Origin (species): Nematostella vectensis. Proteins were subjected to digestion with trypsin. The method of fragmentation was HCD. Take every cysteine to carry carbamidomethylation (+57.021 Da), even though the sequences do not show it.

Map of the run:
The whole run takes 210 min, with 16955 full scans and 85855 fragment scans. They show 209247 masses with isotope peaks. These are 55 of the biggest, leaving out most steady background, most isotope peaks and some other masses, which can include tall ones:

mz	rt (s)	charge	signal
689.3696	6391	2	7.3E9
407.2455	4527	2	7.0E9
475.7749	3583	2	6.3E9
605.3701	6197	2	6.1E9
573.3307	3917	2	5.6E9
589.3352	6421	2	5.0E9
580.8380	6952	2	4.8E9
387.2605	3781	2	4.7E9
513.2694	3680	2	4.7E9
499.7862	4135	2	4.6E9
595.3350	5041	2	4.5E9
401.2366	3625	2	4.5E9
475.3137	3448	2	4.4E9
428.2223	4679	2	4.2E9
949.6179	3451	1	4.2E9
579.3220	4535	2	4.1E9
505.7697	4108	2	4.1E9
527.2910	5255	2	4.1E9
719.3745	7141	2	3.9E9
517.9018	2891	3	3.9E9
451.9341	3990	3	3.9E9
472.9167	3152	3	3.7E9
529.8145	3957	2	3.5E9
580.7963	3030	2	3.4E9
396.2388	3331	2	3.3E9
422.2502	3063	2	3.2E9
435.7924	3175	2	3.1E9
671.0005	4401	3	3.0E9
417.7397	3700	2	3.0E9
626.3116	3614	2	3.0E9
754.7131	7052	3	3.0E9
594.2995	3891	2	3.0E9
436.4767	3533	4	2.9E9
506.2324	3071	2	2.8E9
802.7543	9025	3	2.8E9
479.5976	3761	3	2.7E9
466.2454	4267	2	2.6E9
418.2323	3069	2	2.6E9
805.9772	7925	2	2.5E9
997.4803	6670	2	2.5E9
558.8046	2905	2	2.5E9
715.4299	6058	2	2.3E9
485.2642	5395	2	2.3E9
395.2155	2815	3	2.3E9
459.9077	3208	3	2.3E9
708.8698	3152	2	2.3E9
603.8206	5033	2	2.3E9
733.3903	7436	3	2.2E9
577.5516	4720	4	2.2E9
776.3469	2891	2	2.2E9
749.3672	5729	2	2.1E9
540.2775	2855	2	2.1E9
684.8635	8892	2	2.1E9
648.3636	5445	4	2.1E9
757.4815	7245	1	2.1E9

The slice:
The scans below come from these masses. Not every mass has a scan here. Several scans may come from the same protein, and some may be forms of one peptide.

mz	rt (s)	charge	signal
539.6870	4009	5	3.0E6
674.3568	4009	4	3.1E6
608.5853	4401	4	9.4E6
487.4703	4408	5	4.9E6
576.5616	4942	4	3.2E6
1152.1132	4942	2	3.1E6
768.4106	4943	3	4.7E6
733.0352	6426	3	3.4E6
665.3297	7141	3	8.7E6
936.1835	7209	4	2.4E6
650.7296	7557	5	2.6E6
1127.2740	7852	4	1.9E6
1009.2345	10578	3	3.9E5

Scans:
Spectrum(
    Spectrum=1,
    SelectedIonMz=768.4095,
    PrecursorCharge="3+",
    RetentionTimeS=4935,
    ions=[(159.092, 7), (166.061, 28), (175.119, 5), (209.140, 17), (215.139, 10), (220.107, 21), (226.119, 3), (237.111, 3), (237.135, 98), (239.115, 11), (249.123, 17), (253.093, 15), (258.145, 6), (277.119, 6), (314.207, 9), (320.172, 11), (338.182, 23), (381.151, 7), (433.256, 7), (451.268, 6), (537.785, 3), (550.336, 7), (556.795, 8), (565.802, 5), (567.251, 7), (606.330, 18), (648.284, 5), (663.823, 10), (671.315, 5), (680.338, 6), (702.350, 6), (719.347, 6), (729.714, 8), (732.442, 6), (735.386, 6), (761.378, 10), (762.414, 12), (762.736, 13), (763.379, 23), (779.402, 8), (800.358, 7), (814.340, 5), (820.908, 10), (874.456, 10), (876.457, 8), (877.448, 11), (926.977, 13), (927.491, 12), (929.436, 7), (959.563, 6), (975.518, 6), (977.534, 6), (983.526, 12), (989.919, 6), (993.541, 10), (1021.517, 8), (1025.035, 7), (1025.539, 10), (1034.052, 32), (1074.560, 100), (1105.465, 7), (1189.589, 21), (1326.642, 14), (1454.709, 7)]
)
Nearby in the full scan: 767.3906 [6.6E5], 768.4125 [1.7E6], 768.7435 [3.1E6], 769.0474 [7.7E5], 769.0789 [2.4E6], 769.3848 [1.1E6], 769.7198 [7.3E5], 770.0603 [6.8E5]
Peptide call: VHTIVISVQHDPTITMENLR
Match probability: 0.99
Ions assigned: y9 = 1074.560; b2 = 237.135; y18^2+ = 1034.052; y6 = 763.379; b3 = 338.182; y10 = 1189.589; b11-H2O^2+ = 606.330; a2 = 209.140; internal HD = 253.093; y11 = 1326.642; y16^2+ = 926.977; precursor-NH3^3+ = 762.736; y17^2+ = 983.526; precursor-H2O^3+ = 762.414; internal HT = 239.115; b3-H2O = 320.172; y15^2+ = 877.448; y11^2+ = 663.823; y14^2+ = 820.908; internal TI = 215.139; y18-NH3^2+ = 1025.539; internal TIV = 314.207; y7 = 876.457; y12 = 1454.709; b4-H2O = 433.256; b5 = 550.336; y18-H2O^2+ = 1025.035; internal QHD = 381.151; y19^3+ = 735.386; b9-H2O = 959.563; y12-NH3^2+ = 719.347; b7-H2O = 732.442; b4 = 451.268; y1 = 175.119; y9^2+ = 537.785

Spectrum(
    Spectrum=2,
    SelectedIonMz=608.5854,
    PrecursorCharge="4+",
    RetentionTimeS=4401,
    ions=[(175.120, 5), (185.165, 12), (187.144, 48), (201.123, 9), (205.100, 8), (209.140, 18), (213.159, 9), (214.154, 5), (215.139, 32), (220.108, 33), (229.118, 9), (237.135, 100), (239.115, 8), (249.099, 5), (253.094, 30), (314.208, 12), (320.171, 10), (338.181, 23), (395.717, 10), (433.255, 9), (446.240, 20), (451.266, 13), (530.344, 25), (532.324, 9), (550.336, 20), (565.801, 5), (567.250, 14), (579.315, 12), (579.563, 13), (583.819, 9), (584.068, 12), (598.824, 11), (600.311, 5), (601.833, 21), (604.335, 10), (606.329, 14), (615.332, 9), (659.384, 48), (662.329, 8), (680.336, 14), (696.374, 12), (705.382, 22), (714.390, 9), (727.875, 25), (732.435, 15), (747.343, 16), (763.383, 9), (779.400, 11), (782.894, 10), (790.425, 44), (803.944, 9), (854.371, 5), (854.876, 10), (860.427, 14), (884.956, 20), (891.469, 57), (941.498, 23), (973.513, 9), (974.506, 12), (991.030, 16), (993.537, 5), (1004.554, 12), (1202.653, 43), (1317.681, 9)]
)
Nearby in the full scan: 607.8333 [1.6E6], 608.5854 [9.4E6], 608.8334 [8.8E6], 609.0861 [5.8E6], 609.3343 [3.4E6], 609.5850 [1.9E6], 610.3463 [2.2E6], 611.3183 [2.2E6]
Against scan 1, this peptide measures about 128.11 Da heavier. The peaks in common include scan 1's b2, b3, b4 and b5. Shifted by that mass, divided by the ion's charge: that scan's y6 to 891.469 (y7 here), y7 to 1004.554 (y8 here), y9 to 1202.653 (y10 here), y9^2+ to 601.833 (y10^2+ here), y10 to 1317.681 (y11 here).
Peptide call: VHTIVISVQHDPTITMENLRK
Match probability: 0.99
Ions assigned: b2 = 237.135; y7 = 891.469; y5 = 659.384; internal TI-CO = 187.144; y6 = 790.425; y10 = 1202.653; internal TI = 215.139; internal HD = 253.094; y12^2+ = 727.875; y4 = 530.344; y16^2+ = 941.498; b3 = 338.181; b13-H2O^2+ = 705.382; y10^2+ = 601.833; y15^2+ = 884.956; b5 = 550.336; y7^2+ = 446.240; a2 = 209.140; y17^2+ = 991.030; b7-H2O = 732.435; b11-H2O^2+ = 606.329; b4 = 451.266; y20^4+ M+1 = 584.068; internal TIV = 314.208; y8 = 1004.554; internal IV-CO = 185.165; y6^2+ = 395.717; y13-H2O^2+ = 782.894; precursor-NH3^4+ = 604.335; b3-H2O = 320.171; internal IV = 213.159; b11^2+ = 615.332; b5-H2O = 532.324; y11 = 1317.681; internal IS = 201.123; b4-H2O = 433.255; b13^2+ = 714.390; y20^4+ = 583.819; internal HT = 239.115

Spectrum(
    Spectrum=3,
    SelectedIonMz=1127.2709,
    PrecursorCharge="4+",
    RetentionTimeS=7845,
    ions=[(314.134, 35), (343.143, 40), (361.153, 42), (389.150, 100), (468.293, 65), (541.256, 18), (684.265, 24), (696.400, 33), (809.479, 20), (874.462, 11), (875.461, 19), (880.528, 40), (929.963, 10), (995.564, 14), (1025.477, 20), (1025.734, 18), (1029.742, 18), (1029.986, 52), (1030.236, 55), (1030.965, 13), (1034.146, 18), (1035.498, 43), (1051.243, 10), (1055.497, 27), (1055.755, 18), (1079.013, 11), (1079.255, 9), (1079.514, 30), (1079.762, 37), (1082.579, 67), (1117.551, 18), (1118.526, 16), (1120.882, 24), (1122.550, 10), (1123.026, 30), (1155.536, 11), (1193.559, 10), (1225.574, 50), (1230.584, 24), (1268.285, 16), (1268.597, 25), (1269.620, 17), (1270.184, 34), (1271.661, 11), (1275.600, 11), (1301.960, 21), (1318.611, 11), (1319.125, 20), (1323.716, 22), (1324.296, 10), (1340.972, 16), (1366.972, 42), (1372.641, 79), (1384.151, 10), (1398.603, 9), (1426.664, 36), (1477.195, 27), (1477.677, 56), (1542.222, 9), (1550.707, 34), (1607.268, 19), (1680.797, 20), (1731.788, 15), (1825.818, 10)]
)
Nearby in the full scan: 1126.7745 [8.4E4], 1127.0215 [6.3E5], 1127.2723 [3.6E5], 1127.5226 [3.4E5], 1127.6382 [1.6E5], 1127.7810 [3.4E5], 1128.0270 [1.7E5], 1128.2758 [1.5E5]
Peptide call: MEPLDTQN(deam)NTFLFTSESVGEGHPDKMCDQISDAILDAHLK via the M+1 peak
Match probability: 0.30
Next best: MEPLDTQNN(deam)TFLFTSESVGEGHPDKMCDQISDAILDAHLK via the M+1 peak (0.30); MEPLDTQNNTFLFTSESVGEGHPDKMCDQISDAILDAHLK via the M+2 peak (0.20); MEPLDTQ(deam)NNTFLFTSESVGEGHPDKMCDQISDAILDAHLK via the M+1 peak (0.10)
Deamidation and a 13C precursor both add about 1 Da.
Ions assigned (top candidate): y10 = 1082.579; y4 = 468.293; y22^2+ = 1225.574; y18^2+ = 1035.498; y8 = 880.528; y26^2+ = 1426.664; y28^2+ = 1550.707; y6 = 696.400; y27^2+ = 1477.195; y30^3+ = 1120.882; y12 = 1323.716; y30^2+ = 1680.797; y7 = 809.479; y29^2+ = 1607.268; y28^3+ = 1034.146; y9 = 995.564; y24^2+ = 1318.611; y28-NH3^2+ = 1542.222

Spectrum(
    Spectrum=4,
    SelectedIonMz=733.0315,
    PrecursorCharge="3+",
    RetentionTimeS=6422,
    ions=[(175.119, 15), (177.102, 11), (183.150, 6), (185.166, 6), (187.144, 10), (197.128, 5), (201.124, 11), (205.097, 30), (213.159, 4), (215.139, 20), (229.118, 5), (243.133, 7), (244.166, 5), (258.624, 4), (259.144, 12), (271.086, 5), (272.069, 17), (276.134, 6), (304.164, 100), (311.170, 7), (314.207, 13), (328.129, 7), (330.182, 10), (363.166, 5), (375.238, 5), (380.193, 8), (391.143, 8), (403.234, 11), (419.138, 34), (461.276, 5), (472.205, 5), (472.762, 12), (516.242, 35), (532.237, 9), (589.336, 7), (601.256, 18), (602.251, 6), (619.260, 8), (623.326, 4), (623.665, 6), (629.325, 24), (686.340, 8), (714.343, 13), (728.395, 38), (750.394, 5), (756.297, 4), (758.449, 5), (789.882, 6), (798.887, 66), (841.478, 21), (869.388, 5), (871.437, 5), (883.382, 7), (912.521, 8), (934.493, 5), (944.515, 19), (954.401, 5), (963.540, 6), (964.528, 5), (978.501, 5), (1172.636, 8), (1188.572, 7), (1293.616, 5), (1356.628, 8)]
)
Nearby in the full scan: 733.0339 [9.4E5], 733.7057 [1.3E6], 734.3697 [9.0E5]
Peptide call: NALGGFSSTQDTCVALQALSR via the M+1 peak
Match probability: 0.45
Ions assigned: y1 = 175.119; y3 = 375.238; y7 = 758.449

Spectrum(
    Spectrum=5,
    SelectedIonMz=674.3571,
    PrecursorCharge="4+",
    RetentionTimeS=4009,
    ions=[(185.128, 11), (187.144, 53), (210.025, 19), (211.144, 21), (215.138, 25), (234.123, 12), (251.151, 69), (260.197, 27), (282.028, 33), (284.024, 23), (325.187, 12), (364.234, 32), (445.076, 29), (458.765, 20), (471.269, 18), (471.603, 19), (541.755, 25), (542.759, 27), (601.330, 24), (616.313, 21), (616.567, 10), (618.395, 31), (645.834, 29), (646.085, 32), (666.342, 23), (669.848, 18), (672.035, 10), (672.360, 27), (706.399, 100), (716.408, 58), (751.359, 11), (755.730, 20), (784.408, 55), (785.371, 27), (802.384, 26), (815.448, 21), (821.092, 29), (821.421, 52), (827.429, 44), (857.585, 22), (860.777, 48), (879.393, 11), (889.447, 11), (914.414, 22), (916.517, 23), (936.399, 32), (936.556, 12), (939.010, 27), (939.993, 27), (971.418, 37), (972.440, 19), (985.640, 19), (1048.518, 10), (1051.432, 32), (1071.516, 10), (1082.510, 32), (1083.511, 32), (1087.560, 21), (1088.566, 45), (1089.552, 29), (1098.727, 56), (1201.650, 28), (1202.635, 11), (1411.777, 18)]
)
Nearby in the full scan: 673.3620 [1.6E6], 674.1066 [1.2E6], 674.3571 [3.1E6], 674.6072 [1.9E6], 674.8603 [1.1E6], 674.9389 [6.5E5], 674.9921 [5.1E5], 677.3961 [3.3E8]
Peptide call: LTQSYSHGLASHPLIGDTVGQRLDK via the M+1 peak
Match probability: 0.90
Ions assigned: y13^2+ = 706.399; y6 = 716.408; y22^3+ = 784.408; a2 = 187.144; y24^3+ = 860.777; y10 = 1088.566; y24^4+ M+1 = 646.085; y24^4+ = 645.834; y11 = 1201.650; y18^2+ = 939.010; b2 = 215.138; y11^2+ = 601.330; y8 = 916.517; y8^2+ = 458.765; y13^3+ M+1 = 471.603; y13 = 1411.777; y13^3+ = 471.269; precursor-NH3^4+ = 669.848; b3-H2O = 325.187; b17^2+ = 889.447; y19^3+ = 672.035

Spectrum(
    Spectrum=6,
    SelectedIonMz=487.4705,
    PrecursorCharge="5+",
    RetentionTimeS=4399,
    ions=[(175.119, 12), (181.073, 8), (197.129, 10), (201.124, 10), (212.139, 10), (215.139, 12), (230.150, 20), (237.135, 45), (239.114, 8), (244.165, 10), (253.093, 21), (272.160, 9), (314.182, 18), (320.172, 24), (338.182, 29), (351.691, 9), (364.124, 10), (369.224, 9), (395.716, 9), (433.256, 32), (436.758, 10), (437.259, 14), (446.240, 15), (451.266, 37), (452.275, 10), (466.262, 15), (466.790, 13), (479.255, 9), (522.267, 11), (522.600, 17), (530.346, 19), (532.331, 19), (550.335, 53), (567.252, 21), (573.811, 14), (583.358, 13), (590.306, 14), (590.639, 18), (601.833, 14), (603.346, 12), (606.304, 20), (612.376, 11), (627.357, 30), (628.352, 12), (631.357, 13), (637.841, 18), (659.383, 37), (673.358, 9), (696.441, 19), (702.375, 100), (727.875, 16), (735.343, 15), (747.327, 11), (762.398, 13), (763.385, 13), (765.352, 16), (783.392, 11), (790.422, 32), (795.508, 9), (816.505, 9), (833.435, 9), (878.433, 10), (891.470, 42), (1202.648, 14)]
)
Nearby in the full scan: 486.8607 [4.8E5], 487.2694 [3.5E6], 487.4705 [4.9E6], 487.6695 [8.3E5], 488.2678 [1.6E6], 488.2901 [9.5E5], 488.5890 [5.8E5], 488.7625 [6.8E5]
Peptide call: VHTIVISVQHDPTITMENLRK via the M+2 peak
Match probability: 0.99
Ions assigned: b5 = 550.335; b2 = 237.135; y7 = 891.470; b4 = 451.266; y5 = 659.383; y6 = 790.422; b4-H2O = 433.256; b3 = 338.182; b3-H2O = 320.172; internal HD = 253.093; y4 = 530.346; y15^3+ M+1 = 590.639; y12^2+ = 727.875; y7^2+ = 446.240; y10 = 1202.648; y10^2+ = 601.833; y15^3+ = 590.306; internal TI = 215.139; y13-NH3^2+ = 783.392; internal IS = 201.124; internal TI-H2O = 197.129; y6^2+ = 395.716; internal HT = 239.114

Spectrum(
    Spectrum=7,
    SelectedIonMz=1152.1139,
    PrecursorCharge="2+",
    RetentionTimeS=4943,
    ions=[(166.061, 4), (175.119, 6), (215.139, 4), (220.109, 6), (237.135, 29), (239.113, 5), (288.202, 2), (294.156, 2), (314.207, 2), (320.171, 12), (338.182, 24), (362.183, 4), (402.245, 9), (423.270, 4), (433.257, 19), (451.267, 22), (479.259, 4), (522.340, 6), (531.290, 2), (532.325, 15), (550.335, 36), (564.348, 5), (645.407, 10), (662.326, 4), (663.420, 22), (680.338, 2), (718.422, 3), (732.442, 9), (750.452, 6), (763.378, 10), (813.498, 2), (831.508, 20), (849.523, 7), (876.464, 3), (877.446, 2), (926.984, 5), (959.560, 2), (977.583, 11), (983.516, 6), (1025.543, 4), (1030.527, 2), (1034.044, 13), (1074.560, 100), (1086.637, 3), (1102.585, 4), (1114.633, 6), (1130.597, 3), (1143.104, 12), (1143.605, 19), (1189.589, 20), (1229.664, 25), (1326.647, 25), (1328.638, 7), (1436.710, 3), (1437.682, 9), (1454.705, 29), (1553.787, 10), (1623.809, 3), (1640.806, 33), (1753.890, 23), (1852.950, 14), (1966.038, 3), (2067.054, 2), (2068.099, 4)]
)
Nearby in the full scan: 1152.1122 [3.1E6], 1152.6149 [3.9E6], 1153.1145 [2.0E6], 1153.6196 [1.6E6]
The same neutral mass as scan 1, at another charge and at about the same time. The peaks in common include that scan's y9, y10, y11, y12, y15^2+, y16^2+, y17^2+ and y18^2+.
Peptide call: VHTIVISVQHDPTITMENLR
Match probability: 0.99
Ions assigned: y9 = 1074.560; b5 = 550.335; y14 = 1640.806; b2 = 237.135; y12 = 1454.705; b11 = 1229.664; y11 = 1326.647; b3 = 338.182; y15 = 1753.890; b4 = 451.267; b6 = 663.420; b8-H2O = 831.508; y10 = 1189.589; b4-H2O = 433.257; precursor-NH3^2+ = 1143.605; b5-H2O = 532.325; y16 = 1852.950; y18^2+ = 1034.044; precursor-H2O^2+ = 1143.104; b3-H2O = 320.171; b9 = 977.583; y6 = 763.378; y13 = 1553.787; b6-H2O = 645.407; b7-H2O = 732.442; y12-NH3 = 1437.682; y3 = 402.245; b8 = 849.523; a5 = 522.340; y1 = 175.119; b10 = 1114.633; b7 = 750.452; y17^2+ = 983.516; y16^2+ = 926.984; internal HT = 239.113; y5 = 662.326; internal TI = 215.139; a4 = 423.270; y18-NH3^2+ = 1025.543; y19^2+ = 1102.585; y12-H2O = 1436.710; a10 = 1086.637; y17 = 1966.038; y7 = 876.464; internal TIV = 314.207; y15^2+ = 877.446; y2 = 288.202; y4 = 531.290; b9-H2O = 959.560

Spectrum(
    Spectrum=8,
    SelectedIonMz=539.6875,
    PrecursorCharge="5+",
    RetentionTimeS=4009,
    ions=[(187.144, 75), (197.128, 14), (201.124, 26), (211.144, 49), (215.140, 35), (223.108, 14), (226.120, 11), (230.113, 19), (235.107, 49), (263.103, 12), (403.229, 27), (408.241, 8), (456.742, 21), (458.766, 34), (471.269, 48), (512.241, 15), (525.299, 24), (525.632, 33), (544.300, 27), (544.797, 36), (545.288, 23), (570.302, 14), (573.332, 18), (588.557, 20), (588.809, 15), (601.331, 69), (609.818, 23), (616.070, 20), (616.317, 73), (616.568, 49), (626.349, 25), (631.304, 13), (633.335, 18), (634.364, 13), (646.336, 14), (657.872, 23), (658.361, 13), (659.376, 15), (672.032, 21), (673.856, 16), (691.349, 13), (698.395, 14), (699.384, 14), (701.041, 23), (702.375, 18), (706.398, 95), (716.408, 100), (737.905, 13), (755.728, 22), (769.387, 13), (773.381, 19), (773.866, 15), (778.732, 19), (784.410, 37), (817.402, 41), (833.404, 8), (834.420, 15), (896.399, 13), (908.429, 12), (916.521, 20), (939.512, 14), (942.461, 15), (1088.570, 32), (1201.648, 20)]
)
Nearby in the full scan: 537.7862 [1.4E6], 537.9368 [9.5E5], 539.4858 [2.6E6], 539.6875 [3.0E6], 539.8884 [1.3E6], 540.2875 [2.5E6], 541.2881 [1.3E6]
Peptide call: LTQSYSHGLASHPLIGDTVGQRLDK via the M+1 peak
Match probability: 0.98
Ions assigned: y6 = 716.408; y13^2+ = 706.398; a2 = 187.144; y11^2+ = 601.331; internal PL = 211.144; y13^3+ = 471.269; y22^3+ = 784.410; y10^2+ = 544.797; b2 = 215.140; y8^2+ = 458.766; y10 = 1088.570; internal TV = 201.124; y18^3+ = 626.349; y20^3+ = 701.041; y12^2+ = 657.872; y19^3+ = 672.032; y8 = 916.521; y11 = 1201.648; internal TQ = 230.113; y5 = 659.376; y6-H2O = 698.395; b2-H2O = 197.128; y6-NH3 = 699.384; y7^2+ = 408.241

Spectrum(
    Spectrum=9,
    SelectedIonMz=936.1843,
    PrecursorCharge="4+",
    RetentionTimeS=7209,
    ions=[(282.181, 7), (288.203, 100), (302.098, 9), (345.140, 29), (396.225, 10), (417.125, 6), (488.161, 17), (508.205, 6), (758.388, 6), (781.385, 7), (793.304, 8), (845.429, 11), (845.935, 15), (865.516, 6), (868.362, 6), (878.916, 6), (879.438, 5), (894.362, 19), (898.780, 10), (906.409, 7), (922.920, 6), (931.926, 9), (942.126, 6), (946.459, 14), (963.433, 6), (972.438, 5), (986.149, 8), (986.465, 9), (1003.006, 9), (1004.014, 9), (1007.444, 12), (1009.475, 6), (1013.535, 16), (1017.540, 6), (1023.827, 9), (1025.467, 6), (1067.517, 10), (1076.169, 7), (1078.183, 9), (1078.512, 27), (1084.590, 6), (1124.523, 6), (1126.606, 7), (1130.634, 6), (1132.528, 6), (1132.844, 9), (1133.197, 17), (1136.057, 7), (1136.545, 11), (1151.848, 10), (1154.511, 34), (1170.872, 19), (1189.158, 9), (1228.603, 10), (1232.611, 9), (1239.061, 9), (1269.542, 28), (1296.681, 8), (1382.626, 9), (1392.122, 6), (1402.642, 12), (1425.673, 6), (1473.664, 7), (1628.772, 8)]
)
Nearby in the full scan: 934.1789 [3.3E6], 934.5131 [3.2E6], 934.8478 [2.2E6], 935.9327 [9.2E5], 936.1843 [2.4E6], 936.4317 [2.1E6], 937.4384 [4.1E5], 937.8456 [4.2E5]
Peptide call: TQDYYNMMTHIAHELSDSSPGELYSNRVPDLR via the M+2 peak
Match probability: 0.90
Ions assigned: y2 = 288.203; b3 = 345.140; y28^3+ M+1 = 1078.512; y30^3+ = 1170.872; y15^2+ M+1 = 845.935; y17^2+ = 946.459; y15^2+ = 845.429; y19^2+ = 1067.517; y27^3+ = 1023.827; y18^2+ = 1003.006; y28^3+ = 1078.183; y20^2+ = 1136.057; y21^3+ = 781.385; y13^2+ = 758.388; y29^3+ = 1132.528; b4 = 508.205; b14^2+ = 868.362; y25^3+ = 942.126

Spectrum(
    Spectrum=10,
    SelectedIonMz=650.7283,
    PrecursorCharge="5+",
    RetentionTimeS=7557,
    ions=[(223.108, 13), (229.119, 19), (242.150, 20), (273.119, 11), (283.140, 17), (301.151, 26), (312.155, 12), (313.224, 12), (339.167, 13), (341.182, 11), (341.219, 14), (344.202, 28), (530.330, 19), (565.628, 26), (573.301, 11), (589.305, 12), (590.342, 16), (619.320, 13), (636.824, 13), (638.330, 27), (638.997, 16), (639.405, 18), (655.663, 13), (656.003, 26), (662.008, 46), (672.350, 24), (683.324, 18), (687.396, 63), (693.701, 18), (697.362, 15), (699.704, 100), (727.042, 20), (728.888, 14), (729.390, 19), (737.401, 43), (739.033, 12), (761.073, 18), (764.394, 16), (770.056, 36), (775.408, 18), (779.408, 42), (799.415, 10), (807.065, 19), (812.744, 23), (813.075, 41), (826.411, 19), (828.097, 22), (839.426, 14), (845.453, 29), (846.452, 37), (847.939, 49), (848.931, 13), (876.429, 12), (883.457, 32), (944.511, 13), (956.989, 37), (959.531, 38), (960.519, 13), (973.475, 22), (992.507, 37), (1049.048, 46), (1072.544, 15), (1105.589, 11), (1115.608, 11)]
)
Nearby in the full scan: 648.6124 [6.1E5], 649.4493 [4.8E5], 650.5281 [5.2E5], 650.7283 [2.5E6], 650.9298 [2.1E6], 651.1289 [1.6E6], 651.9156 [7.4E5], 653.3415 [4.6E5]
Peptide call: NSVTDSYSNAILAFAHTIAGHADRDVYIAR via the M+1 peak
Match probability: 0.85
Ions assigned: y19^3+ = 699.704; y15^2+ = 847.939; y18^3+ = 662.008; y19^2+ = 1049.048; y20^3+ = 737.401; y14^2+ = 779.408; y18^2+ = 992.507; y17^2+ = 956.989; y16^2+ = 883.457; y17^3+ = 638.330; b3 = 301.151; y15^3+ = 565.628; y12^2+ = 672.350; y23^3+ = 828.097; internal IAG = 242.150; y13^2+ M+1 = 729.390; y21^3+ = 761.073; b3-H2O = 283.140; y15-NH3^2+ = 839.426; y13^2+ = 728.888; y11^2+ = 636.824; y16^3+ = 589.305; internal SNA = 273.119; y20^2+ = 1105.589

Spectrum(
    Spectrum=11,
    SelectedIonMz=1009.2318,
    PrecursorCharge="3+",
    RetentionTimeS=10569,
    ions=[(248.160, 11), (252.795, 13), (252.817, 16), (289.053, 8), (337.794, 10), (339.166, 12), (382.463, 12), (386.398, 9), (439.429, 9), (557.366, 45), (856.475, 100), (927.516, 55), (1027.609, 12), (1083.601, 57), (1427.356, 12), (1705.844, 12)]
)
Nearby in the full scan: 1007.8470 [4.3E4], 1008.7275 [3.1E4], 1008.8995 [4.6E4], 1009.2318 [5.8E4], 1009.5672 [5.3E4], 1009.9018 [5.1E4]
Peptide call: GGVSTPVTLTAFVVVSLLEAGVAPSDPVITK via the M+1 peak
Match probability: 0.60
Ions assigned: y8 = 856.475; y11 = 1083.601; y9 = 927.516; y5 = 557.366; y2 = 248.160

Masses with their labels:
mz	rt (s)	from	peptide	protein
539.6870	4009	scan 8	LTQSYSHGLASHPLIGDTVGQRLDK via the M+1 peak	Medium-chain acyl-CoA ligase ACSF2, mitochondrial (A7RFX5)
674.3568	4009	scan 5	LTQSYSHGLASHPLIGDTVGQRLDK via the M+1 peak	Medium-chain acyl-CoA ligase ACSF2, mitochondrial (A7RFX5)
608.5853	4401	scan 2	VHTIVISVQHDPTITMENLRK	S-adenosylmethionine synthase (A7SEP5)
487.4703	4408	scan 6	VHTIVISVQHDPTITMENLRK via the M+2 peak	S-adenosylmethionine synthase (A7SEP5)
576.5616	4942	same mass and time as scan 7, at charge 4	VHTIVISVQHDPTITMENLR	S-adenosylmethionine synthase (A7SEP5)
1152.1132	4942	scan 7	VHTIVISVQHDPTITMENLR	S-adenosylmethionine synthase (A7SEP5)
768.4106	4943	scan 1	VHTIVISVQHDPTITMENLR	S-adenosylmethionine synthase (A7SEP5)
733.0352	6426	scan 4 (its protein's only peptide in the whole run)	NALGGFSSTQDTCVALQALSR via the M+1 peak (only a guess)	Alpha-macroglobulin receptor-binding domain-containing protein (A7SSB9), if the peptide is right (rests on one peptide)
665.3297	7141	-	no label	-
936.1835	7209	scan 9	TQDYYNMMTHIAHELSDSSPGELYSNRVPDLR via the M+2 peak	Medium-chain acyl-CoA ligase ACSF2, mitochondrial (A7RFX5)
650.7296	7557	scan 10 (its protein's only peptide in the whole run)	NSVTDSYSNAILAFAHTIAGHADRDVYIAR via the M+1 peak	Alpha-macroglobulin receptor-binding domain-containing protein (A7SSB9) (rests on one peptide)
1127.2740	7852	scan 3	MEPLDTQN(deam)NTFLFTSESVGEGHPDKMCDQISDAILDAHLK via the M+1 peak (uncertain)	S-adenosylmethionine synthase (A7SEP5)
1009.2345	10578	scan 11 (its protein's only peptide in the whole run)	GGVSTPVTLTAFVVVSLLEAGVAPSDPVITK via the M+1 peak (uncertain)	Alpha-macroglobulin receptor-binding domain-containing protein (A7SSB9), if the peptide is right (rests on one peptide)

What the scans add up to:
- Scans 1, 2, 3, 6 and 7: 3 peptides of S-adenosylmethionine synthase (NEMVEDRAFT_v1g237177, A7SEP5). These scans cover residues 21-60 and 213-233 of its 407 residues.
- Scans 5, 8 and 9: 2 peptides of Medium-chain acyl-CoA ligase ACSF2, mitochondrial (NEMVEDRAFT_v1g237955, A7RFX5). These scans cover residues 54-78 and 181-212 of its 704 residues.